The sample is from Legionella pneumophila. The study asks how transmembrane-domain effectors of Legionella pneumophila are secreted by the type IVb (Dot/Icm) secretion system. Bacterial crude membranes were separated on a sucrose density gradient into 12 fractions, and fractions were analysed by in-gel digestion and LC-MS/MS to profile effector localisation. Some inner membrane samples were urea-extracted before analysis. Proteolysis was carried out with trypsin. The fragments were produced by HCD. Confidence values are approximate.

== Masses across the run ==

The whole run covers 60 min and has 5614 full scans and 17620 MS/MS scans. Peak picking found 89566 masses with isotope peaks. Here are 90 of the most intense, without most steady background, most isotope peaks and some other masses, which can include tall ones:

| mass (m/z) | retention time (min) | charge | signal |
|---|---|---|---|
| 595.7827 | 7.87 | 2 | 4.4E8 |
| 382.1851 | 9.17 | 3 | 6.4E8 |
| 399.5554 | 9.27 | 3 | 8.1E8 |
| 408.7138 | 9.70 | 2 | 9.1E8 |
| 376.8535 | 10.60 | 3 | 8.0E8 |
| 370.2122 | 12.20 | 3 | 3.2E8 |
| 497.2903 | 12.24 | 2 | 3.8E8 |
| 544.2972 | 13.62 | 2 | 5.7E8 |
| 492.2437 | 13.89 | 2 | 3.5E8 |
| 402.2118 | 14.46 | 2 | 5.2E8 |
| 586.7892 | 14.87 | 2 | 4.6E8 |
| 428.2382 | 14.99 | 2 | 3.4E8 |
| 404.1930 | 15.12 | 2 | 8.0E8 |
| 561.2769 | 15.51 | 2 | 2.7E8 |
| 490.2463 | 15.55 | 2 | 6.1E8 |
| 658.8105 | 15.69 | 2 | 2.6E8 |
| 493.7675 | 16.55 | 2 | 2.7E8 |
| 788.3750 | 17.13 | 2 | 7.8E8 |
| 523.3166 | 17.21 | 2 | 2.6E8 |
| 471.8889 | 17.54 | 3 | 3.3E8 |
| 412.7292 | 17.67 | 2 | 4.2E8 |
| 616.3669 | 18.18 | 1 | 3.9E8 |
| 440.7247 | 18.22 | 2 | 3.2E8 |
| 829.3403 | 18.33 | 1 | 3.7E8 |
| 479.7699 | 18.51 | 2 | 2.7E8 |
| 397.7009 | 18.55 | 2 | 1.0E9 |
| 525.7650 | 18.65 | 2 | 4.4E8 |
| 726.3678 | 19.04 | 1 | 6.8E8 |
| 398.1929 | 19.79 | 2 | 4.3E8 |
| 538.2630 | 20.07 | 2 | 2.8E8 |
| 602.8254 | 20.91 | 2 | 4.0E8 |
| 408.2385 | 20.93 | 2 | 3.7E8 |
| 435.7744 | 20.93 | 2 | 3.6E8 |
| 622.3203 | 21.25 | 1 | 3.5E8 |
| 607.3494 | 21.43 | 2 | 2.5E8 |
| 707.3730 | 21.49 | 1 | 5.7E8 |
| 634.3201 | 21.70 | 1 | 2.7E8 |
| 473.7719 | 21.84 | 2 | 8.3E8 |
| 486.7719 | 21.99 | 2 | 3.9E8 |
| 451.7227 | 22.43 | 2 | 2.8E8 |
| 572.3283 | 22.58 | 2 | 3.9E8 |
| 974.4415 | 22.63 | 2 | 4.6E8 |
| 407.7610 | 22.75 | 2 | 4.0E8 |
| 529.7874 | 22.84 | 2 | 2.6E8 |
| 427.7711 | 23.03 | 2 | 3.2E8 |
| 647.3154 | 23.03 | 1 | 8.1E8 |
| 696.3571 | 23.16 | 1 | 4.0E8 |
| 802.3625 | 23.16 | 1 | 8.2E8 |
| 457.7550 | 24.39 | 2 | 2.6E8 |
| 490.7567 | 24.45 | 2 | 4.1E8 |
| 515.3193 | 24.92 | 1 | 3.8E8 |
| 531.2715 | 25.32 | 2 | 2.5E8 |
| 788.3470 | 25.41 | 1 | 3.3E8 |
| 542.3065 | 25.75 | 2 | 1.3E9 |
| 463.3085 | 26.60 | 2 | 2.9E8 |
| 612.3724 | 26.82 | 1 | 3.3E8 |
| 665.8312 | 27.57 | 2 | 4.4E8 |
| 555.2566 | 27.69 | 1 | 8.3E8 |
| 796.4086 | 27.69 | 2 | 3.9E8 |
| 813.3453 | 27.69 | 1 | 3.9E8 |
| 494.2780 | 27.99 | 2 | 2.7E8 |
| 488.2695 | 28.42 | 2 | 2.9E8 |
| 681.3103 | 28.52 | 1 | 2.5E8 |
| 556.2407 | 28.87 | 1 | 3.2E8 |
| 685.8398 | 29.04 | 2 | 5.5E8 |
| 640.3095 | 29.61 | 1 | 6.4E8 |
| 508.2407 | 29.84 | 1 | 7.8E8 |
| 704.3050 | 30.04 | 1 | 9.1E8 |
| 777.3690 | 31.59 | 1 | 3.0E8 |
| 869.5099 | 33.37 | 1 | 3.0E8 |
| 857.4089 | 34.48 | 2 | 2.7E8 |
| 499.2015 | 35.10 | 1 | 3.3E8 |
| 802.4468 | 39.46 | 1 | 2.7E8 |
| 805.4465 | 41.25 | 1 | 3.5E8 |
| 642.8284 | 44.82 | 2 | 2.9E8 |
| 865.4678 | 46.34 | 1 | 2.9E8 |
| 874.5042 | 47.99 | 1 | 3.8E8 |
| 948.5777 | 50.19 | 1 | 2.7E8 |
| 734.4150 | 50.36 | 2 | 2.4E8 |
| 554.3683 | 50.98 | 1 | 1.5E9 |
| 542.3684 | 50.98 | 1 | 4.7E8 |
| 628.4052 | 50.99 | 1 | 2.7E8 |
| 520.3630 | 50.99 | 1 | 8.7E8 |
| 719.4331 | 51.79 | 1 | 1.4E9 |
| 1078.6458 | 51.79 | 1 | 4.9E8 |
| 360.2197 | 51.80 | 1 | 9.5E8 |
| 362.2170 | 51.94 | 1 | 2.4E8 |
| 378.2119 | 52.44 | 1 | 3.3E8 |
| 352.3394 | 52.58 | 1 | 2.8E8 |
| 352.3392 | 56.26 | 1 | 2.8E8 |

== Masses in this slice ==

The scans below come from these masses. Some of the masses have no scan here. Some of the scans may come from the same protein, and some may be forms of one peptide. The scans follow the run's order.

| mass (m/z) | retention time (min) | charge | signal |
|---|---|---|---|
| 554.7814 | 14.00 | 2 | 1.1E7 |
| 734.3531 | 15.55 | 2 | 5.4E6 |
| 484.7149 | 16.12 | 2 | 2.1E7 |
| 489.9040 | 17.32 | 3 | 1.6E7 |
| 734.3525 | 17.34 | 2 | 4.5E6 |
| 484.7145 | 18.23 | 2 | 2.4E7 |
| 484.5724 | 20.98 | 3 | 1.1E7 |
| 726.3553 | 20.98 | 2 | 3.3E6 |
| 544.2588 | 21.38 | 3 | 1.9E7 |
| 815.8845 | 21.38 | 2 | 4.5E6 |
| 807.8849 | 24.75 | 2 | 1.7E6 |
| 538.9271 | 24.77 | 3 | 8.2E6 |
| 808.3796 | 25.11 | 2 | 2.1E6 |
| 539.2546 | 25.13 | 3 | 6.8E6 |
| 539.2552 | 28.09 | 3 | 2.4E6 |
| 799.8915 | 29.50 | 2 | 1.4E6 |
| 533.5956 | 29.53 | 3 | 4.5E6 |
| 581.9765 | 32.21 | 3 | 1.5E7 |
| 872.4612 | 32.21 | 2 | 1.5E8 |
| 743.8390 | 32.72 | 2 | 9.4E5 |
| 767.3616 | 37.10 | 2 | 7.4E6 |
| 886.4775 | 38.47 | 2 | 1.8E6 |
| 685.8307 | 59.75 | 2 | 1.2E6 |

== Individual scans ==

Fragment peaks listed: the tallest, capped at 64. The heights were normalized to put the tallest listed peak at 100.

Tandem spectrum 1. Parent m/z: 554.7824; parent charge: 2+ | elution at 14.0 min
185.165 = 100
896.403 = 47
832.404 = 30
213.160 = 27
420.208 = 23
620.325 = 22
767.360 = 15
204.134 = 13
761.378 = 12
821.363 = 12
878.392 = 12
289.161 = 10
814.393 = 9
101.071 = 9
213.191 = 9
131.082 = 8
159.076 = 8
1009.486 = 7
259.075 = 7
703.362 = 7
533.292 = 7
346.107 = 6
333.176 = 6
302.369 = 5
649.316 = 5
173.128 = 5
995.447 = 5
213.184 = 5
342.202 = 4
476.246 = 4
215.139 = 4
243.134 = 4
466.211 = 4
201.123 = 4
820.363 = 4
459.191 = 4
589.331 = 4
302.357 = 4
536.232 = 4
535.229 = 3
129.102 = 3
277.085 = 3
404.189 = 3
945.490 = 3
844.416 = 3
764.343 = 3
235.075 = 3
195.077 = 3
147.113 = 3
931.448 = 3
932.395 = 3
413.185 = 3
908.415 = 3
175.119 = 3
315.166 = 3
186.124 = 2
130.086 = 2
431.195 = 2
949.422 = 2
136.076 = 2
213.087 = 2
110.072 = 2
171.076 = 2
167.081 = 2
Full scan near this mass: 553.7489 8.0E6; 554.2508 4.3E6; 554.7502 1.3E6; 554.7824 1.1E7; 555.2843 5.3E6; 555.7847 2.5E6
Candidate peptides: {"VIEM[Oxidation]SLSEGK": "near certain, 99%"}
From: DUF945 domain-containing protein (JBJ86_08235, A0AAN5T1A0)
Annotated peaks: 129.102 y1-H2O, 130.086 y1-NH3, 147.113 y1, 173.128 internal-SL-CO, 185.165 a2, 186.124 y2-H2O, 201.123 internal-SL, 204.134 y2, 213.160 b2, 215.139 internal-IE-CO, 235.075 internal-M[Oxidation]S, 243.134 internal-IE, 259.075 internal-EM[Oxidation]-H2O, 277.085 internal-EM[Oxidation], 315.166 y3-H2O, 333.176 y3, 342.202 b3, 420.208 y4, 533.292 y5, 620.325 y6, 703.362 y7-CH4SO, 767.360 y7, 832.404 y8-CH4SO, 878.392 y8-H2O, 896.403 y8, 945.490 y9-CH4SO, 1009.486 y9

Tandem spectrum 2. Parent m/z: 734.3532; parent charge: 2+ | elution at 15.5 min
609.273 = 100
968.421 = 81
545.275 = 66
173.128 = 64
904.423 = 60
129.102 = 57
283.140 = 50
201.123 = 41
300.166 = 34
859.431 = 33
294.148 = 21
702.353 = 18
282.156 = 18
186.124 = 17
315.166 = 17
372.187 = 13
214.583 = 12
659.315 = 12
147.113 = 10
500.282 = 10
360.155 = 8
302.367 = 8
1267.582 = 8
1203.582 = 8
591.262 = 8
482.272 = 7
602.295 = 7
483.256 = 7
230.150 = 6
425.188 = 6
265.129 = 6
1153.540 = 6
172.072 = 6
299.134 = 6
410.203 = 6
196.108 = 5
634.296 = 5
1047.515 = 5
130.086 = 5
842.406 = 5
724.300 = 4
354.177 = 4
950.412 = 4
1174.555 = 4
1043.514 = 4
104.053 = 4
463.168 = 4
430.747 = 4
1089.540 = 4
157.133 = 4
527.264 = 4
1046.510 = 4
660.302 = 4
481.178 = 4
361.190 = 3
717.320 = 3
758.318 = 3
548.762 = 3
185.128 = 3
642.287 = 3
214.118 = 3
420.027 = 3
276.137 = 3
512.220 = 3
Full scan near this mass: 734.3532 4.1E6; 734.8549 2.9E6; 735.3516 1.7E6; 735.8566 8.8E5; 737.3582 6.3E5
Candidate peptides: {"TVNGKPFDPSMM[Oxidation]K": "near certain, 99%"}
From: DUF945 domain-containing protein (JBJ86_08235, A0AAN5T1A0)
Annotated peaks: 104.053 imm. M, 129.102 y1-H2O, 130.086 y1-NH3, 147.113 y1, 172.072 internal-NG, 173.128 a2, 186.124 internal-GK, 201.123 b2, 214.118 internal-VN, 230.150 y2-CH4SO, 276.137 y2-H2O, 294.148 y2, 300.166 internal-NGK, 315.166 b3, 354.177 b4-H2O, 360.155 internal-PFD, 361.190 y3-CH4SO, 372.187 b4, 425.188 y3, 463.168 internal-PSMM[Oxidation], 482.272 b5-H2O, 483.256 b5-NH3, 500.282 b5, 512.220 y4, 545.275 y5-CH4SO, 548.762 y9++, 591.262 y5-H2O, 602.295 y11-CH4SO++, 609.273 y5, 634.296 y11++, 660.302 y6-CH4SO, 702.353 prec-CH4SO++, 724.300 y6, 842.406 b8-NH3, 859.431 b8, 904.423 y8-CH4SO, 950.412 y8-H2O, 968.421 y8, 1043.514 b10, 1089.540 y10-CH4SO, 1153.540 y10, 1174.555 b11, 1203.582 y11-CH4SO, 1267.582 y11

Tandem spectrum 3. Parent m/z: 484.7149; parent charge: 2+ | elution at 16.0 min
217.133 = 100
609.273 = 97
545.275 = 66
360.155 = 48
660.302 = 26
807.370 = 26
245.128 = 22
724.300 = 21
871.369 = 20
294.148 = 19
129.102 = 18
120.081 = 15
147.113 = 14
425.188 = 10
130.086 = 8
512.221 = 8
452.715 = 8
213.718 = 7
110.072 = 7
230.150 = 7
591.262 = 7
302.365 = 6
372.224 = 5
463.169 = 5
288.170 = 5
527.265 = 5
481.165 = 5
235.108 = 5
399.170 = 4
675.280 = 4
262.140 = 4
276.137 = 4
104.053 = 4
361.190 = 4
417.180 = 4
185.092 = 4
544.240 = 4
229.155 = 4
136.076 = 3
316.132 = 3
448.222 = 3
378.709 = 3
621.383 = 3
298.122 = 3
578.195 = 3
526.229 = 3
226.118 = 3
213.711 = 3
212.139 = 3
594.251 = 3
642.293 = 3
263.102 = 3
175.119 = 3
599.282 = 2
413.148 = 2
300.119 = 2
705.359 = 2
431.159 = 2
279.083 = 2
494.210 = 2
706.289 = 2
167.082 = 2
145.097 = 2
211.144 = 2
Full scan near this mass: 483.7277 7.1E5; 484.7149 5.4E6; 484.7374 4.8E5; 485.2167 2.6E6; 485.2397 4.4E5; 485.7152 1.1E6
Compared with scan 2, this peptide measures about 499.28 Da lighter. Recurring here: that scan's y1, y2, y3, y4, y5 and y6. Moved by the same mass: that scan's b8 to 360.155 (b3 here), b10 to 544.240 (b5 here), b11 to 675.280 (b6 here).
Candidate peptides: {"PFDPSMM[Oxidation]K": "near certain, 99%"}
From: DUF945 domain-containing protein (JBJ86_08235, A0AAN5T1A0)
Annotated peaks: 104.053 imm. M, 120.081 imm. F, 129.102 y1-H2O, 130.086 y1-NH3, 147.113 y1, 167.082 internal-PS-H2O, 185.092 internal-PS, 217.133 a2, 230.150 y2-CH4SO, 235.108 internal-FD-CO, 245.128 b2, 263.102 internal-FD, 276.137 y2-H2O, 279.083 internal-MM[Oxidation], 294.148 y2, 298.122 internal-PSM-H2O, 300.119 internal-DPS, 316.132 internal-PSM, 360.155 b3, 361.190 y3-CH4SO, 425.188 y3, 431.159 internal-DPSM, 448.222 y4-CH4SO, 452.715 prec-CH4SO++, 463.169 internal-PSMM[Oxidation], 494.210 y4-H2O, 512.221 y4, 526.229 b5-H2O, 544.240 b5, 545.275 y5-CH4SO, 591.262 y5-H2O, 609.273 y5, 660.302 y6-CH4SO, 675.280 b6, 706.289 y6-H2O, 724.300 y6, 807.370 y7-CH4SO, 871.369 y7

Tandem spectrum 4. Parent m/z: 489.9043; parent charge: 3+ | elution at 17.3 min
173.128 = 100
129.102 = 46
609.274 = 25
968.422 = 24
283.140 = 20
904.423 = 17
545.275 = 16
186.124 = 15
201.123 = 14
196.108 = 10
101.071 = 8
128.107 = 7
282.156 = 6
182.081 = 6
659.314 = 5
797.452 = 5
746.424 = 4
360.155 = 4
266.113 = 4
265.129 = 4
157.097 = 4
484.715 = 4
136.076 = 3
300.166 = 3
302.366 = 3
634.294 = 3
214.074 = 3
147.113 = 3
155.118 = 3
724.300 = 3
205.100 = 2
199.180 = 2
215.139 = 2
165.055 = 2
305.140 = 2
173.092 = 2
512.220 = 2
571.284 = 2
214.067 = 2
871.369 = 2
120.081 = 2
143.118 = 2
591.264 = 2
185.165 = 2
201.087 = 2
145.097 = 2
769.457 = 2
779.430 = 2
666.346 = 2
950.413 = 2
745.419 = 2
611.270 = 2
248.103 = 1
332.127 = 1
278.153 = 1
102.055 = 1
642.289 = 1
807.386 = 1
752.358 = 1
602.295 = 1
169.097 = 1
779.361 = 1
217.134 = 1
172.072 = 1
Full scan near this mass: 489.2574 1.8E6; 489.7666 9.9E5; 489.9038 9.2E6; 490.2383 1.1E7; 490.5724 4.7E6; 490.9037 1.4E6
The same neutral mass as scan 2, in a different charge state, but 2 min later. A modification may sit on another residue here, which would move the fragments between the two sites. The peaks in common include scan 2's b2, y1, y4, y5, y6, y8 and y11++.
Candidate peptides: {"TVNGKPFDPSM[Oxidation]MK": "very likely, 90%", "TVNGKPFDPSMM[Oxidation]K": "long shot, 10%"}
From: DUF945 domain-containing protein (JBJ86_08235, A0AAN5T1A0)
Annotated peaks for the leading candidate: 120.081 imm. F, 129.102 y1-H2O, 147.113 y1, 172.072 internal-NG, 173.128 a2, 186.124 internal-GK, 201.123 b2, 248.103 y4-NH3++, 278.153 y2, 300.166 internal-NGK, 305.140 y5++, 332.127 internal-PSM[Oxidation], 360.155 internal-PFD, 484.715 y8++, 512.220 y4, 545.275 y5-CH4SO, 591.264 y5-H2O, 602.295 y11-CH4SO++, 609.274 y5, 634.294 y11++, 724.300 y6, 871.369 y7, 904.423 y8-CH4SO, 950.413 y8-H2O, 968.422 y8

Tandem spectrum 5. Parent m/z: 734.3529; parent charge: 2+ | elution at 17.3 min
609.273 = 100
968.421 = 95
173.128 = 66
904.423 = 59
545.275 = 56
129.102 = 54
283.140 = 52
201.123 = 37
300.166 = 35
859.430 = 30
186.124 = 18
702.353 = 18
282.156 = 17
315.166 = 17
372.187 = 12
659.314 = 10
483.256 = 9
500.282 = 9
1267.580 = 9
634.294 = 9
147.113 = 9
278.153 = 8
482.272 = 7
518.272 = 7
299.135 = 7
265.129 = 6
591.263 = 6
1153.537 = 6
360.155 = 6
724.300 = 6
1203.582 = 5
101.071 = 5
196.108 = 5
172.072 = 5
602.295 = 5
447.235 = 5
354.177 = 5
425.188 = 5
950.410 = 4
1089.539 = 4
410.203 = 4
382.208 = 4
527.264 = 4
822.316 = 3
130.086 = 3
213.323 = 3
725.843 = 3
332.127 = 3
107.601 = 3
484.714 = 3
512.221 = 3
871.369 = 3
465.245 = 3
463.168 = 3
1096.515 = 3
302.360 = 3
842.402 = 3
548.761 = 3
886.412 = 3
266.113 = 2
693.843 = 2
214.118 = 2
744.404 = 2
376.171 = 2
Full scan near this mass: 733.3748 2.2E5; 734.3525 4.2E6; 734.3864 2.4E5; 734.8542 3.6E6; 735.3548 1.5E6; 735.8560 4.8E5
The same neutral mass as scan 4, at another charge and at about the same time. Shared peaks include scan 4's y2, y4, y5, y6, y7, y8, y8++ and y11++.
Candidate peptides: {"TVNGKPFDPSM[Oxidation]MK": "very likely, 95%"}
From: DUF945 domain-containing protein (JBJ86_08235, A0AAN5T1A0)
Annotated peaks: 129.102 y1-H2O, 130.086 y1-NH3, 147.113 y1, 172.072 internal-NG, 173.128 a2, 186.124 internal-GK, 201.123 b2, 214.118 internal-VN, 278.153 y2, 300.166 internal-NGK, 315.166 b3, 332.127 internal-PSM[Oxidation], 354.177 b4-H2O, 360.155 internal-PFD, 372.187 b4, 425.188 y3, 463.168 internal-PSM[Oxidation]M, 482.272 b5-H2O, 483.256 b5-NH3, 484.714 y8++, 500.282 b5, 512.221 y4, 545.275 y5-CH4SO, 548.761 y9++, 591.263 y5-H2O, 602.295 y11-CH4SO++, 609.273 y5, 634.294 y11++, 702.353 prec-CH4SO++, 724.300 y6, 725.843 prec-NH3++, 744.404 b7, 842.402 b8-NH3, 859.430 b8, 871.369 y7, 904.423 y8-CH4SO, 950.410 y8-H2O, 968.421 y8, 1089.539 y10-CH4SO, 1096.515 y9, 1153.537 y10, 1203.582 y11-CH4SO, 1267.580 y11

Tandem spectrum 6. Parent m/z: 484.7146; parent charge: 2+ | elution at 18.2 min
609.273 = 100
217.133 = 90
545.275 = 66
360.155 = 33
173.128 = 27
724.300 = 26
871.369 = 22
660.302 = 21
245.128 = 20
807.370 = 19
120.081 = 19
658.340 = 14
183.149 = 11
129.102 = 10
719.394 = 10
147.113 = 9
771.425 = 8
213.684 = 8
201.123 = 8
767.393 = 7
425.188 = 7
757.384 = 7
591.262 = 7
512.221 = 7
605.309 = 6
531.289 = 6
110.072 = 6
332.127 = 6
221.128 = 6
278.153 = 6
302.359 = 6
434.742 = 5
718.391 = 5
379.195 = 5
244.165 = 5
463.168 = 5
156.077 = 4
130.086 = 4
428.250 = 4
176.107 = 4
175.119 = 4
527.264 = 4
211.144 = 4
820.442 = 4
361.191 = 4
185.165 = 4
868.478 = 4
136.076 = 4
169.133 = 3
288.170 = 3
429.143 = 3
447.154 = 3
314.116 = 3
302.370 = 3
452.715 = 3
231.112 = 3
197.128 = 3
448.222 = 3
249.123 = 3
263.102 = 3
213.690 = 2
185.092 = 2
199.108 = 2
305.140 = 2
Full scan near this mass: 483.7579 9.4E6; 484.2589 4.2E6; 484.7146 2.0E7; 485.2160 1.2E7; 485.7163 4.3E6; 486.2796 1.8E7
The same precursor as scan 3, but 2 min later. A modification may sit on another residue here, which would move the fragments between the two sites. Shared peaks include that scan's b2, b3, y1, y3, y4, y5, y6 and y7.
Candidate peptides: {"PFDPSM[Oxidation]MK": "very likely, 95%"}
From: DUF945 domain-containing protein (JBJ86_08235, A0AAN5T1A0)
Annotated peaks: 120.081 imm. F, 129.102 y1-H2O, 130.086 y1-NH3, 147.113 y1, 185.092 internal-PS, 217.133 a2, 245.128 b2, 263.102 internal-FD, 278.153 y2, 305.140 y5++, 314.116 internal-PSM[Oxidation]-H2O, 332.127 internal-PSM[Oxidation], 360.155 b3, 361.191 y3-CH4SO, 425.188 y3, 447.154 internal-DPSM[Oxidation], 448.222 y4-CH4SO, 452.715 prec-CH4SO++, 463.168 internal-PSM[Oxidation]M, 512.221 y4, 545.275 y5-CH4SO, 591.262 y5-H2O, 609.273 y5, 660.302 y6-CH4SO, 724.300 y6, 807.370 y7-CH4SO, 871.369 y7

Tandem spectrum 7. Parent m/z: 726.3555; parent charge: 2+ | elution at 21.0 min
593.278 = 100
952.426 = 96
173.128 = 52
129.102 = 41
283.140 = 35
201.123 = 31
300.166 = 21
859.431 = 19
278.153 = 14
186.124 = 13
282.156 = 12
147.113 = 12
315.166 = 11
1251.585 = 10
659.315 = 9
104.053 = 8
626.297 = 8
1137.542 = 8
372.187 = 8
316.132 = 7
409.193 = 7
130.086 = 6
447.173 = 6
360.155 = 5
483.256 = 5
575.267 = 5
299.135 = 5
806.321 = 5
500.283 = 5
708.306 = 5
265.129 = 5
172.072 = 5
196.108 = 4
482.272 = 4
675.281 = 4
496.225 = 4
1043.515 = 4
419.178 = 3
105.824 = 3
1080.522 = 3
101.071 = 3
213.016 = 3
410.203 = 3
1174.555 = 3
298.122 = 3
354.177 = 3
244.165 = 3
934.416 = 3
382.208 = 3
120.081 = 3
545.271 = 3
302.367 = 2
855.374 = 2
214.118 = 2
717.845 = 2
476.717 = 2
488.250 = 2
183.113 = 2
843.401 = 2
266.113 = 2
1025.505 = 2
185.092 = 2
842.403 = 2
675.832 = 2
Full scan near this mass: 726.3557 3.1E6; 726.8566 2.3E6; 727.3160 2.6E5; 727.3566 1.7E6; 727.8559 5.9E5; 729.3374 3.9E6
Relative to scan 4, this peptide measures about 15.99 Da lighter. Recurring here: scan 4's b2, y1 and y2. Shifted by that mass: scan 4's y4 to 496.225, y5 to 593.278, y6 to 708.306, y7 to 855.374, y8 to 952.426.
Candidate peptides: {"TVNGKPFDPSMMK": "near certain, 99%"}
From: DUF945 domain-containing protein (JBJ86_08235, A0AAN5T1A0)
Annotated peaks: 104.053 imm. M, 120.081 imm. F, 129.102 y1-H2O, 130.086 y1-NH3, 147.113 y1, 172.072 internal-NG, 173.128 a2, 183.113 b2-H2O, 185.092 internal-PS, 186.124 internal-GK, 201.123 b2, 214.118 internal-VN, 278.153 y2, 298.122 internal-PSM-H2O, 300.166 internal-NGK, 315.166 b3, 316.132 internal-PSM, 354.177 b4-H2O, 360.155 internal-PFD, 372.187 b4, 409.193 y3, 447.173 internal-PSMM, 476.717 y8++, 482.272 b5-H2O, 483.256 b5-NH3, 488.250 internal-KPFD, 496.225 y4, 500.283 b5, 575.267 y5-H2O, 593.278 y5, 626.297 y11++, 675.281 internal-PFDPSM, 675.832 y12++, 708.306 y6, 717.845 prec-NH3++, 842.403 b8-NH3, 843.401 b8-NH3 13C, 855.374 y7, 859.431 b8, 934.416 y8-H2O, 952.426 y8, 1025.505 b10-H2O, 1043.515 b10, 1080.522 y9, 1137.542 y10, 1174.555 b11, 1251.585 y11

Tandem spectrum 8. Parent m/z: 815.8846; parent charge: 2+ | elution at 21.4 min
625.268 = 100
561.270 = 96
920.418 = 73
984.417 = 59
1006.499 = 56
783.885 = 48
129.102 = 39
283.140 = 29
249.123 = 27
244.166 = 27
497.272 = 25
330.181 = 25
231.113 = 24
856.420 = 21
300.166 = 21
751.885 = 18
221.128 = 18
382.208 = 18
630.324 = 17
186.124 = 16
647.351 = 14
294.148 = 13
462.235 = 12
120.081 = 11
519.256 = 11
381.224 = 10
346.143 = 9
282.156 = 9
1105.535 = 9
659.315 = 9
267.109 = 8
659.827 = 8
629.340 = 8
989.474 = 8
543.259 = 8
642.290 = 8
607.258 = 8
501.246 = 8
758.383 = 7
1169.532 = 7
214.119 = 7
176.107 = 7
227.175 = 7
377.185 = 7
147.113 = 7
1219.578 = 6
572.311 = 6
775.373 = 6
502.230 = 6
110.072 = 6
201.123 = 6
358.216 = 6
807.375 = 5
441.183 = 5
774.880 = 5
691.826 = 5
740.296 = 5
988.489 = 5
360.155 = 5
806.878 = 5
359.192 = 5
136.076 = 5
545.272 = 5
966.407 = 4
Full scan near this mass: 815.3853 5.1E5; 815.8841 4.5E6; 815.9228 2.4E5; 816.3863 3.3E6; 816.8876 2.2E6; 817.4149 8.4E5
Candidate peptides: {"FTVNGKPFDPSM[Oxidation]M[Oxidation]K": "near certain, 99%"}
From: DUF945 domain-containing protein (JBJ86_08235, A0AAN5T1A0)
Annotated peaks: 120.081 imm. F, 129.102 y1-H2O, 147.113 y1, 186.124 internal-GK, 201.123 internal-TV, 214.119 internal-VN, 221.128 a2, 231.113 b2-H2O, 249.123 b2, 294.148 y2, 300.166 internal-NGK, 330.181 b3-H2O, 360.155 internal-PFD, 377.185 y3-CH4SO, 441.183 y3, 462.235 b4, 501.246 b5-H2O, 502.230 b5-NH3, 519.256 b5, 561.270 y5-CH4SO, 607.258 y5-H2O, 625.268 y5, 629.340 b6-H2O, 630.324 b6-NH3, 642.290 y11++, 647.351 b6, 659.827 y12-CH4SO++, 691.826 y12++, 740.296 y6, 783.885 prec-CH4SO++, 806.878 prec-H2O++, 807.375 prec-NH3++, 920.418 y8-CH4SO, 966.407 y8-H2O, 984.417 y8, 988.489 b9-H2O, 989.474 b9-NH3, 1006.499 b9, 1105.535 y10-CH4SO, 1169.532 y10, 1219.578 y11-CH4SO

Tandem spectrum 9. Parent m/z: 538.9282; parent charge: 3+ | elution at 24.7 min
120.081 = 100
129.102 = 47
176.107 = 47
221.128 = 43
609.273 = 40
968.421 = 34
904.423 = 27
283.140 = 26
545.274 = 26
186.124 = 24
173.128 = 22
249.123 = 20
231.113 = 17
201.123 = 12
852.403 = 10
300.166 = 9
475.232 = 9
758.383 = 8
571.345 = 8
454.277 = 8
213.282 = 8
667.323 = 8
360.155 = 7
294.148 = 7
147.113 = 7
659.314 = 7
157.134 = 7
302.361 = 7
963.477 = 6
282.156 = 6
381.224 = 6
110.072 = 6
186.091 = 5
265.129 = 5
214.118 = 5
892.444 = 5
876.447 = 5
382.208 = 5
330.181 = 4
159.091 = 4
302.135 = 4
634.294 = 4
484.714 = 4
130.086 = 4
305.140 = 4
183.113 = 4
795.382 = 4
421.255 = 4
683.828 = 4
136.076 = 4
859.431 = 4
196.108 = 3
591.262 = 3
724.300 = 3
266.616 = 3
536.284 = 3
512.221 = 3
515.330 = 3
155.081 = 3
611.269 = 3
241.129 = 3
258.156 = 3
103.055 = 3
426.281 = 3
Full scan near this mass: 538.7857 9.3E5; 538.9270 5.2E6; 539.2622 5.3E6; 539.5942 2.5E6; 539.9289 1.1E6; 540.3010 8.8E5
Against scan 8, the neutral mass is about 15.99 Da lighter. Shared peaks include that scan's b2, y1 and y2. Moved by the same mass, divided by the ion's charge: scan 8's y5 to 609.273, y6 to 724.300, y8 to 968.421, y11++ to 634.294, y12++ to 683.828.
Candidate peptides: {"FTVNGKPFDPSMM[Oxidation]K": "very likely, 95%"}
From: DUF945 domain-containing protein (JBJ86_08235, A0AAN5T1A0)
Annotated peaks: 120.081 imm. F, 129.102 y1-H2O, 130.086 y1-NH3, 147.113 y1, 173.128 internal-TV-CO, 183.113 internal-TV-H2O, 186.124 internal-GK, 201.123 internal-TV, 214.118 internal-VN, 221.128 a2, 231.113 b2-H2O, 249.123 b2, 294.148 y2, 300.166 internal-NGK, 305.140 y5++, 330.181 b3-H2O, 360.155 internal-PFD, 484.714 y8++, 512.221 y4, 545.274 y5-CH4SO, 591.262 y5-H2O, 609.273 y5, 634.294 y11++, 683.828 y12++, 724.300 y6, 904.423 y8-CH4SO, 968.421 y8

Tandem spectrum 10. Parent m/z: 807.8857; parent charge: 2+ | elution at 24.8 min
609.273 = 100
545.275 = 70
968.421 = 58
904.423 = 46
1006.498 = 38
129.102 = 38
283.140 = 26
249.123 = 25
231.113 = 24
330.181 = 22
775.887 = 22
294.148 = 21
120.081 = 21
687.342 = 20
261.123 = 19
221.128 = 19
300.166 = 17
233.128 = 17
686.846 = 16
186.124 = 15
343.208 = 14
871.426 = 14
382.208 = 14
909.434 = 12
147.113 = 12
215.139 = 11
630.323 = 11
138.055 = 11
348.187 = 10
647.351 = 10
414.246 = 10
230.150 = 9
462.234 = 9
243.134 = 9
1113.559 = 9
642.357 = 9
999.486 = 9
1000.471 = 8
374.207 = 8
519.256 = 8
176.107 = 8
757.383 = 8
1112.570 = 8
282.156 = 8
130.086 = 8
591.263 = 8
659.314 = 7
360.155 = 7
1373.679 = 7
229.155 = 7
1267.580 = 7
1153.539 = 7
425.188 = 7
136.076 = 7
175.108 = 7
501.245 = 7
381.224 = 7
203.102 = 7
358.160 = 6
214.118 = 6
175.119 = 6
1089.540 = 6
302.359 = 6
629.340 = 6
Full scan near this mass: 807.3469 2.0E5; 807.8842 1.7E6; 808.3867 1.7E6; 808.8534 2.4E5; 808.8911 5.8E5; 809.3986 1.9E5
The same neutral mass as scan 9, at another charge and at about the same time. The peaks in common include scan 9's b2, y1, y2, y5 and y8.
Candidate peptides: {"FTVNGKPFDPSMM[Oxidation]K": "very likely, 95%"}
From: DUF945 domain-containing protein (JBJ86_08235, A0AAN5T1A0)
Annotated peaks: 120.081 imm. F, 129.102 y1-H2O, 130.086 y1-NH3, 147.113 y1, 186.124 internal-GK, 214.118 internal-VN, 221.128 a2, 230.150 y2-CH4SO, 231.113 b2-H2O, 249.123 b2, 294.148 y2, 300.166 internal-NGK, 330.181 b3-H2O, 348.187 b3, 360.155 internal-PFD, 425.188 y3, 462.234 b4, 501.245 b5-H2O, 519.256 b5, 545.275 y5-CH4SO, 591.263 y5-H2O, 609.273 y5, 629.340 b6-H2O, 630.323 b6-NH3, 647.351 b6, 775.887 prec-CH4SO++, 904.423 y8-CH4SO, 968.421 y8, 1006.498 b9, 1089.540 y10-CH4SO, 1153.539 y10, 1267.580 y11
Looks chimeric with: IEPYLQNDEVAPAR (2+), giving 175.119 y1, 243.134 b2, 343.208 y3, 414.246 y4, 642.357 y6, 757.383 y7, 871.426 y8, 999.486 y9, 1112.570 y10

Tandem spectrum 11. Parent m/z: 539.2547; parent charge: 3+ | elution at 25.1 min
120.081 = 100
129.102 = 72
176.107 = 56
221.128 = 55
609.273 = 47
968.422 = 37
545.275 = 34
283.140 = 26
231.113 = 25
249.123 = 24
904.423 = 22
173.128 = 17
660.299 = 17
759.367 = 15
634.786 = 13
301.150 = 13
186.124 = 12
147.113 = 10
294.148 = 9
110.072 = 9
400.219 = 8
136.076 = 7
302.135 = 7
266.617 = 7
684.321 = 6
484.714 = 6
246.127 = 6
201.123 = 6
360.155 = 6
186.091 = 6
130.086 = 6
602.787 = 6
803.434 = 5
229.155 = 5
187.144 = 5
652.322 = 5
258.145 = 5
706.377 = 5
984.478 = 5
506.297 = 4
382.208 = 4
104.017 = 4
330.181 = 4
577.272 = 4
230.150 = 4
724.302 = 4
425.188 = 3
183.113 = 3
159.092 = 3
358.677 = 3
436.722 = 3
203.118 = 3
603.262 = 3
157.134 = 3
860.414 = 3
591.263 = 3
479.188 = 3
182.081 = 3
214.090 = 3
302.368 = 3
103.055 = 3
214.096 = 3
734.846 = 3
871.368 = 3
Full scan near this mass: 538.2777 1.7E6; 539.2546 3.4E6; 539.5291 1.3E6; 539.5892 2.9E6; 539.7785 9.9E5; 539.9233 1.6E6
Against scan 9, the neutral mass is about 0.98 Da heavier. Recurring here: that scan's b2, y1, y2, y5, y6, y8 and y8++. Moved by the same mass, divided by the ion's charge: that scan's y11++ to 634.786, y12++ to 684.321.
Candidate peptides: {"FTVN[Deamidated]GKPFDPSMM[Oxidation]K": "very likely, 95%"}
From: DUF945 domain-containing protein (JBJ86_08235, A0AAN5T1A0)
Annotated peaks: 120.081 imm. F, 129.102 y1-H2O, 130.086 y1-NH3, 147.113 y1, 173.128 internal-TV-CO, 183.113 internal-TV-H2O, 186.124 internal-GK, 201.123 internal-TV, 221.128 a2, 230.150 y2-CH4SO, 231.113 b2-H2O, 249.123 b2, 294.148 y2, 301.150 internal-N[Deamidated]GK, 330.181 b3-H2O, 360.155 internal-PFD, 400.219 internal-VN[Deamidated]GK, 425.188 y3, 484.714 y8++, 545.275 y5-CH4SO, 577.272 y10++, 591.263 y5-H2O, 602.787 y11-CH4SO++, 609.273 y5, 634.786 y11++, 652.322 y12-CH4SO++, 660.299 y6-CH4SO, 684.321 y12++, 724.302 y6, 734.846 y13++, 871.368 y7, 904.423 y8-CH4SO, 968.422 y8

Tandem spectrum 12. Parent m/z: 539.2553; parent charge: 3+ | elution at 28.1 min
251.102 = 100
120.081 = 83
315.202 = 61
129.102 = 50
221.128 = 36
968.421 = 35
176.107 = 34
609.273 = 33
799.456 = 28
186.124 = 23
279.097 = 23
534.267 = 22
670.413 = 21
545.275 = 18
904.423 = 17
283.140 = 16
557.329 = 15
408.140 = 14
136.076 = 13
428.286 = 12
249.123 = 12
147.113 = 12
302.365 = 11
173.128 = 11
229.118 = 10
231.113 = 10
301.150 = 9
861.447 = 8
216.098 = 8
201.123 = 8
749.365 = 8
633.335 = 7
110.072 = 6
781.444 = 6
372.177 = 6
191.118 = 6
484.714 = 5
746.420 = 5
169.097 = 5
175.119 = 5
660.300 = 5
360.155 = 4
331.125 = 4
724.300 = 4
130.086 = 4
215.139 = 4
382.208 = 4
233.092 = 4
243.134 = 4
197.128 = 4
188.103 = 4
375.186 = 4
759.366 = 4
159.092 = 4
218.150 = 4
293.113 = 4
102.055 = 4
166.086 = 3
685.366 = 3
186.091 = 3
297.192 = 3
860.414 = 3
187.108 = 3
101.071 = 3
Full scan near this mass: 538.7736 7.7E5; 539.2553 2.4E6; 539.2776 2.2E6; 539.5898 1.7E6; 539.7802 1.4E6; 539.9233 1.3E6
Candidate peptides: {"FTVN[Deamidated]GKPFDPSM[Oxidation]MK": "toss-up, 40%", "FTVN[Deamidated]GKPFDPSMM[Oxidation]K": "long shot, 35%", "anything else": "long shot, 25%"}
From: DUF945 domain-containing protein (JBJ86_08235, A0AAN5T1A0), if the peptide is right
Annotated peaks for the leading candidate: 120.081 imm. F, 129.102 y1-H2O, 130.086 y1-NH3, 147.113 y1, 221.128 a2, 231.113 b2-H2O, 249.123 b2, 301.150 internal-N[Deamidated]GK, 360.155 internal-PFD, 484.714 y8++, 545.275 y5-CH4SO, 609.273 y5, 660.300 y6-CH4SO, 724.300 y6, 904.423 y8-CH4SO, 968.421 y8

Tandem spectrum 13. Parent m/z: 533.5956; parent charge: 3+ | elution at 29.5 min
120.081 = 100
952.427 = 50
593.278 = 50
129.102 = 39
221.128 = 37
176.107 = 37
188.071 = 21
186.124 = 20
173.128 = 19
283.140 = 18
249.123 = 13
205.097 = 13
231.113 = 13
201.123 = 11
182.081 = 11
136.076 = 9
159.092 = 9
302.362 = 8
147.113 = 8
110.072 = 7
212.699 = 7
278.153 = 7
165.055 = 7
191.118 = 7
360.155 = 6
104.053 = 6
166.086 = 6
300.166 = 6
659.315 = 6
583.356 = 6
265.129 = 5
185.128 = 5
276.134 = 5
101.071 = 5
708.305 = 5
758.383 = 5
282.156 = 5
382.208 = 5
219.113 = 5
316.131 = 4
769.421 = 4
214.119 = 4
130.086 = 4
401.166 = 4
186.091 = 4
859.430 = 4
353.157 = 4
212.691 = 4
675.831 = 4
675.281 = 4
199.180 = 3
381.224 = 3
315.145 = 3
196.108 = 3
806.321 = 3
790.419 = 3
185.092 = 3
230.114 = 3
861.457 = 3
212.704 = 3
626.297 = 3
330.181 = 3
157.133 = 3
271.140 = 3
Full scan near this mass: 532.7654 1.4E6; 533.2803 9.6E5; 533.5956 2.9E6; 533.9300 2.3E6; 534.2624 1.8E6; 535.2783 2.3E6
Compared with scan 10, this peptide measures about 15.99 Da lighter. The peaks in common include that scan's b2 and y1. Moved by the same mass: scan 10's y2 to 278.153, y5 to 593.278, y8 to 952.427.
Candidate peptides: {"FTVNGKPFDPSMMK": "near certain, 99%"}
From: DUF945 domain-containing protein (JBJ86_08235, A0AAN5T1A0)
Annotated peaks: 104.053 imm. M, 120.081 imm. F, 129.102 y1-H2O, 130.086 y1-NH3, 147.113 y1, 173.128 internal-TV-CO, 185.092 internal-PS, 186.124 internal-GK, 201.123 internal-TV, 214.119 internal-VN, 221.128 a2, 231.113 b2-H2O, 249.123 b2, 271.140 internal-VNG, 278.153 y2, 300.166 internal-NGK, 316.131 internal-PSM, 330.181 b3-H2O, 360.155 internal-PFD, 593.278 y5, 626.297 y11++, 675.281 internal-PFDPSM, 675.831 y12++, 708.305 y6, 952.427 y8

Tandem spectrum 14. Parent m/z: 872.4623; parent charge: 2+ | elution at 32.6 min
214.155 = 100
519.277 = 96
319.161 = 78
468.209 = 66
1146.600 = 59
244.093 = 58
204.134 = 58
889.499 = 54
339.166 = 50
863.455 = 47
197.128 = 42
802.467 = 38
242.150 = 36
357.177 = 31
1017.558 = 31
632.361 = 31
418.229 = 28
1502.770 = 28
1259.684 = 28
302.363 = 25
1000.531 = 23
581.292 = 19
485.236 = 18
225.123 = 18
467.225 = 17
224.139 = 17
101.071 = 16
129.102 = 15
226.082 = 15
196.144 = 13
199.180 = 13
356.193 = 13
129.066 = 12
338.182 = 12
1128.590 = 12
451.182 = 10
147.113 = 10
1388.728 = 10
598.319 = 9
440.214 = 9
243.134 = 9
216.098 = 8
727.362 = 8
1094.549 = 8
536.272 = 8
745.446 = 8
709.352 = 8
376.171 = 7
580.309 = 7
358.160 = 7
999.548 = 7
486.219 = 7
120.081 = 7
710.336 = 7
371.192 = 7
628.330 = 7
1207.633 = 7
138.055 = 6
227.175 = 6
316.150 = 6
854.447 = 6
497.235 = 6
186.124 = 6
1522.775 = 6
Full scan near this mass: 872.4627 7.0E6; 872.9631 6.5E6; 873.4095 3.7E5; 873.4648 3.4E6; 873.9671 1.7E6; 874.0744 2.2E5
Candidate peptides: {"QINELEQSGLITVDGK": "near certain, 99%"}
From: DUF945 domain-containing protein (JBJ86_08235, A0AAN5T1A0)
Annotated peaks: 101.071 a1, 129.102 y1-H2O, 147.113 y1, 186.124 y2-H2O, 199.180 internal-LI-CO, 204.134 y2, 214.155 a2, 216.098 internal-QS, 224.139 b2-H2O, 225.123 b2-NH3, 226.082 internal-NE-H2O, 227.175 internal-LI, 242.150 b2, 243.134 internal-EL, 244.093 internal-NE, 316.150 internal-TVD, 319.161 y3, 338.182 b3-H2O, 339.166 b3-NH3, 356.193 b3, 357.177 internal-INE, 371.192 internal-LEQ, 418.229 y4, 467.225 b4-H2O, 468.209 b4-NH3, 485.236 b4, 486.219 internal-NELE, 519.277 y5, 580.309 b5-H2O, 581.292 b5-NH3, 598.319 b5, 632.361 y6, 709.352 b6-H2O, 710.336 b6-NH3, 727.362 b6, 745.446 y7, 802.467 y8, 863.455 prec-H2O++, 889.499 y9, 999.548 y10-H2O, 1000.531 y10-NH3, 1017.558 y10, 1094.549 b10-H2O, 1128.590 y11-H2O, 1146.600 y11, 1207.633 b11-H2O, 1259.684 y12, 1388.728 y13, 1502.770 y14, 1522.775 b14-H2O

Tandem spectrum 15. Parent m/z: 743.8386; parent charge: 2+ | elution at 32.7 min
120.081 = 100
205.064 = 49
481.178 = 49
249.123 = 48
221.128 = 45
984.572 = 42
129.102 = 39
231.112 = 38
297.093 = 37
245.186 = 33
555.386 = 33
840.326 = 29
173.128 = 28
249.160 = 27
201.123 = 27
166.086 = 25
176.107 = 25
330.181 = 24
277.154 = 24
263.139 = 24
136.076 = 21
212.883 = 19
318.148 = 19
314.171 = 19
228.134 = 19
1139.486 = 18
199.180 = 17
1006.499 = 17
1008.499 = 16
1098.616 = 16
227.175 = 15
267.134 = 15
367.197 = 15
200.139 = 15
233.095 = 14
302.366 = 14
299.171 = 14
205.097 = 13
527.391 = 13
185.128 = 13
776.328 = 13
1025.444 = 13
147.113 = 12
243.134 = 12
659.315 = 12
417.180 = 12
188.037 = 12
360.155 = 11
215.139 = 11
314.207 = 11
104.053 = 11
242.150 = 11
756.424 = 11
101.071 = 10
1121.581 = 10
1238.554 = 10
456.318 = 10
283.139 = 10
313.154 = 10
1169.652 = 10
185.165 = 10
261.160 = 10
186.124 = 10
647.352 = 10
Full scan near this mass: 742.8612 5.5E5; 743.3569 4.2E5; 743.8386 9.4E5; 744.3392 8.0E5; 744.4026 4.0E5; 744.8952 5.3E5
Compared with scan 10, the neutral mass is about 128.09 Da lighter. Shared peaks include that scan's b2, b6 and b9. Moved by the same mass: that scan's y3 to 297.093 (y2 here), y5 to 481.178 (y4 here), y8 to 840.326 (y7 here), y10 to 1025.444 (y9 here), y11 to 1139.486 (y10 here).
Candidate peptides: {"FTVNGKPFDPSM[Oxidation]M": "likely, 75%", "FTVNGKPFDPSMM[Oxidation]": "long shot, 20%"}
From: DUF945 domain-containing protein (JBJ86_08235, A0AAN5T1A0)
Annotated peaks for the leading candidate: 104.053 imm. M, 120.081 imm. F, 221.128 a2, 231.112 b2-H2O, 233.095 y2-CH4SO, 249.123 b2, 297.093 y2, 330.181 b3-H2O, 360.155 internal-PFD, 417.180 y4-CH4SO, 481.178 y4, 647.352 b6, 776.328 y7-CH4SO, 840.326 y7, 1006.499 b9, 1025.444 y9, 1139.486 y10, 1238.554 y11

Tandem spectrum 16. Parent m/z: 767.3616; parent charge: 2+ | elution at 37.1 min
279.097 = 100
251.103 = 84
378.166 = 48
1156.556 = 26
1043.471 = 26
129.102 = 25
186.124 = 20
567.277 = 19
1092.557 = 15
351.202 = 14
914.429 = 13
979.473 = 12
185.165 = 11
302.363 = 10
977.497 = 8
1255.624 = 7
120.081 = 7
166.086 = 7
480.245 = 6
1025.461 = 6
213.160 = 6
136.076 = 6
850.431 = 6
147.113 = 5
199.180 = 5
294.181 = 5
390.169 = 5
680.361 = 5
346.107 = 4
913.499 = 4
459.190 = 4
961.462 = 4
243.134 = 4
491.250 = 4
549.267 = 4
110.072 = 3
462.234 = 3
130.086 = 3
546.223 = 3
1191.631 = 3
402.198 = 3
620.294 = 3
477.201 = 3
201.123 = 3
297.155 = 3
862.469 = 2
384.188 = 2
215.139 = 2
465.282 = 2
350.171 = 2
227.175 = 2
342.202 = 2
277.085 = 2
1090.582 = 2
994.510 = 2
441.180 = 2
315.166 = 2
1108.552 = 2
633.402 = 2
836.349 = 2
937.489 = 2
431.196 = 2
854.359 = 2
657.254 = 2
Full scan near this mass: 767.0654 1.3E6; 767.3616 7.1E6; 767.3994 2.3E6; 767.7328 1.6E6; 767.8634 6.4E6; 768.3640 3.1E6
Candidate peptides: {"DYVIEM[Oxidation]SLSEGKF": "near certain, 99%"}
From: DUF945 domain-containing protein (JBJ86_08235, A0AAN5T1A0)
Annotated peaks: 120.081 imm. F, 136.076 imm. Y, 166.086 y1, 185.165 internal-VI-CO, 186.124 internal-GK, 201.123 internal-SL, 213.160 internal-VI, 215.139 internal-IE-CO, 243.134 internal-IE, 251.103 a2, 277.085 internal-EM[Oxidation], 279.097 b2, 294.181 y2, 297.155 internal-EGK-H2O, 315.166 internal-EGK, 342.202 internal-VIE, 350.171 a3, 351.202 y3, 378.166 b3, 390.169 internal-IEM[Oxidation], 402.198 internal-SEGK, 462.234 y4-H2O, 477.201 internal-IEM[Oxidation]S, 480.245 y4, 491.250 b4, 549.267 y5-H2O, 567.277 y5, 620.294 b5, 680.361 y6, 836.349 b7-H2O, 850.431 y8-CH4SO, 854.359 b7, 914.429 y8, 979.473 y9-CH4SO, 1025.461 y9-H2O, 1043.471 y9, 1092.557 y10-CH4SO, 1156.556 y10, 1191.631 y11-CH4SO, 1255.624 y11

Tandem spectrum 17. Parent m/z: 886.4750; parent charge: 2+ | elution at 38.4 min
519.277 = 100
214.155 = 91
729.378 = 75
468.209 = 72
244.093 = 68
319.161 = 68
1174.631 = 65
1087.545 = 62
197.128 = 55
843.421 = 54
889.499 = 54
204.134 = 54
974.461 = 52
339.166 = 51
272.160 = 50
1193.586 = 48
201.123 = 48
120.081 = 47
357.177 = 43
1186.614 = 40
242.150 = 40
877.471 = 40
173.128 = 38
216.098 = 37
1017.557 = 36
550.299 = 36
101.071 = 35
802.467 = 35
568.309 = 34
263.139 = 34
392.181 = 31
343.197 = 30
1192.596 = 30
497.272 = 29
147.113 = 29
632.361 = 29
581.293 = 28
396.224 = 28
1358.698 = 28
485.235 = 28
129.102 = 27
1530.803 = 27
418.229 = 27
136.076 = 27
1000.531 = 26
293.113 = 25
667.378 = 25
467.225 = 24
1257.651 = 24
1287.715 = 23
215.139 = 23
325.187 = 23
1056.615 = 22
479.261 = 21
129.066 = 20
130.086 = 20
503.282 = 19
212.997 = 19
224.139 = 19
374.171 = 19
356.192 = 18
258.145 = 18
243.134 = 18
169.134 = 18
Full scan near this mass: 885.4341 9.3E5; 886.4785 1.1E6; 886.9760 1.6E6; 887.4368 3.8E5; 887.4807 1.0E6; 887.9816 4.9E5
Candidate peptides: no peptide assigned

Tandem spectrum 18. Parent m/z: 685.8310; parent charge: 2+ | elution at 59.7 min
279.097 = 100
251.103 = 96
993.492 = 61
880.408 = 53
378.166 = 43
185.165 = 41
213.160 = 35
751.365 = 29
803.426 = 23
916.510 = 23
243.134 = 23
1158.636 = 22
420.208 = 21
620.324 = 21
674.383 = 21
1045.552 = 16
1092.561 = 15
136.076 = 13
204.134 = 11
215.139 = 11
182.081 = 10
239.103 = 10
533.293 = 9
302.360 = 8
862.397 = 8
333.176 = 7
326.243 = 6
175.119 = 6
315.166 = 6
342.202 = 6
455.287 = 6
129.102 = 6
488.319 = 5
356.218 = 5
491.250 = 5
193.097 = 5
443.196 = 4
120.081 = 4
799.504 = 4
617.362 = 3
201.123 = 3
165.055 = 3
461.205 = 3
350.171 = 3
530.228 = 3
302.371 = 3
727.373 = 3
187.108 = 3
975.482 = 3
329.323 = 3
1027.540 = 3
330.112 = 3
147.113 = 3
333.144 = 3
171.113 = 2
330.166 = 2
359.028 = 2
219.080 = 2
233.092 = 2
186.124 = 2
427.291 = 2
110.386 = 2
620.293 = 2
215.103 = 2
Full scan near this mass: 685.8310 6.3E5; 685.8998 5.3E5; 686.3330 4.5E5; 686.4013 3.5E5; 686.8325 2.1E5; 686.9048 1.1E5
Relative to scan 16, this peptide measures about 163.06 Da lighter. Shared peaks include that scan's b2, b3, b4 and b5. Moved by the same mass: scan 16's y8 to 751.365 (y7 here), y9 to 880.408 (y8 here), y10 to 993.492 (y9 here), y11 to 1092.561 (y10 here).
Candidate peptides: {"DYVIEMSLSEGK": "near certain, 99%"}
From: DUF945 domain-containing protein (JBJ86_08235, A0AAN5T1A0)
Annotated peaks: 129.102 y1-H2O, 136.076 imm. Y, 147.113 y1, 186.124 y2-H2O, 187.108 y2-NH3, 201.123 internal-SL, 204.134 y2, 215.139 internal-IE-CO, 219.080 internal-MS, 243.134 internal-IE, 251.103 a2, 279.097 b2, 315.166 y3-H2O, 330.166 internal-LSE, 333.176 y3, 342.202 internal-VIE, 350.171 a3, 378.166 b3, 420.208 y4, 461.205 internal-IEMS, 491.250 b4, 533.293 y5, 620.293 b5, 620.324 y6, 751.365 y7, 862.397 y8-H2O, 880.408 y8, 975.482 y9-H2O, 993.492 y9, 1092.561 y10
Looks chimeric with: LVLELEGETIVR (2+), giving 175.119 y1, 213.160 b2, 326.243 b3, 455.287 b4, 488.319 y4, 617.362 y5, 674.383 y6, 803.426 y7, 916.510 y8, 1045.552 y9, 1158.636 y10

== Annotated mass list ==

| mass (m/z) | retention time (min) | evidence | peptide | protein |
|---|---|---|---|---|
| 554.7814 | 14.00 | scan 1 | VIEM[Oxidation]SLSEGK | DUF945 domain-containing protein (A0AAN5T1A0) |
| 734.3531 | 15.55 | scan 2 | TVNGKPFDPSMM[Oxidation]K | DUF945 domain-containing protein (A0AAN5T1A0) |
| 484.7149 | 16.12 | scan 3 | PFDPSMM[Oxidation]K | DUF945 domain-containing protein (A0AAN5T1A0) |
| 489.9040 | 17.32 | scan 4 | TVNGKPFDPSM[Oxidation]MK (site uncertain) | DUF945 domain-containing protein (A0AAN5T1A0) |
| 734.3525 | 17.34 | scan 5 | TVNGKPFDPSM[Oxidation]MK | DUF945 domain-containing protein (A0AAN5T1A0) |
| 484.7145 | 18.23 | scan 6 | PFDPSM[Oxidation]MK | DUF945 domain-containing protein (A0AAN5T1A0) |
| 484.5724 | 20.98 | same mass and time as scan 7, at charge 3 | TVNGKPFDPSMMK | DUF945 domain-containing protein (A0AAN5T1A0) |
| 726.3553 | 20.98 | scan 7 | TVNGKPFDPSMMK | DUF945 domain-containing protein (A0AAN5T1A0) |
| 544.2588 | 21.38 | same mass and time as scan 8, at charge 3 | FTVNGKPFDPSM[Oxidation]M[Oxidation]K | DUF945 domain-containing protein (A0AAN5T1A0) |
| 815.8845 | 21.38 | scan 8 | FTVNGKPFDPSM[Oxidation]M[Oxidation]K | DUF945 domain-containing protein (A0AAN5T1A0) |
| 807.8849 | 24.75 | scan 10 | FTVNGKPFDPSMM[Oxidation]K | DUF945 domain-containing protein (A0AAN5T1A0) |
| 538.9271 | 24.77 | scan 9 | FTVNGKPFDPSMM[Oxidation]K | DUF945 domain-containing protein (A0AAN5T1A0) |
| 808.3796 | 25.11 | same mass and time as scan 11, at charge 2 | FTVN[Deamidated]GKPFDPSMM[Oxidation]K | DUF945 domain-containing protein (A0AAN5T1A0) |
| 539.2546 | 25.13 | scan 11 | FTVN[Deamidated]GKPFDPSMM[Oxidation]K | DUF945 domain-containing protein (A0AAN5T1A0) |
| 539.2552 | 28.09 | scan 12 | FTVN[Deamidated]GKPFDPSM[Oxidation]MK (only a guess) | DUF945 domain-containing protein (A0AAN5T1A0), if the peptide is right |
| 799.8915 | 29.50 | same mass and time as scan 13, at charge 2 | FTVNGKPFDPSMMK | DUF945 domain-containing protein (A0AAN5T1A0) |
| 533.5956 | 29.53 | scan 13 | FTVNGKPFDPSMMK | DUF945 domain-containing protein (A0AAN5T1A0) |
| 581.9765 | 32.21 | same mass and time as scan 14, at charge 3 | QINELEQSGLITVDGK | DUF945 domain-containing protein (A0AAN5T1A0) |
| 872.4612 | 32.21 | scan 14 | QINELEQSGLITVDGK | DUF945 domain-containing protein (A0AAN5T1A0) |
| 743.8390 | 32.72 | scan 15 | FTVNGKPFDPSM[Oxidation]M (site uncertain) | DUF945 domain-containing protein (A0AAN5T1A0) |
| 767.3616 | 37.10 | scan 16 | DYVIEM[Oxidation]SLSEGKF | DUF945 domain-containing protein (A0AAN5T1A0) |
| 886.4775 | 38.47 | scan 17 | no label | - |
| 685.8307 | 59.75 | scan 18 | DYVIEMSLSEGK | DUF945 domain-containing protein (A0AAN5T1A0) |

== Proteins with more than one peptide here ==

- Scans 1, 2, 3, 4, 5, 6, 7, 8, 9, 10, 11, 13, 14, 15, 16 and 18: 8 peptides of DUF945 domain-containing protein (JBJ86_08235, A0AAN5T1A0). These scans cover residues 451-492 of its 494 residues. Scan 12 may belong here too.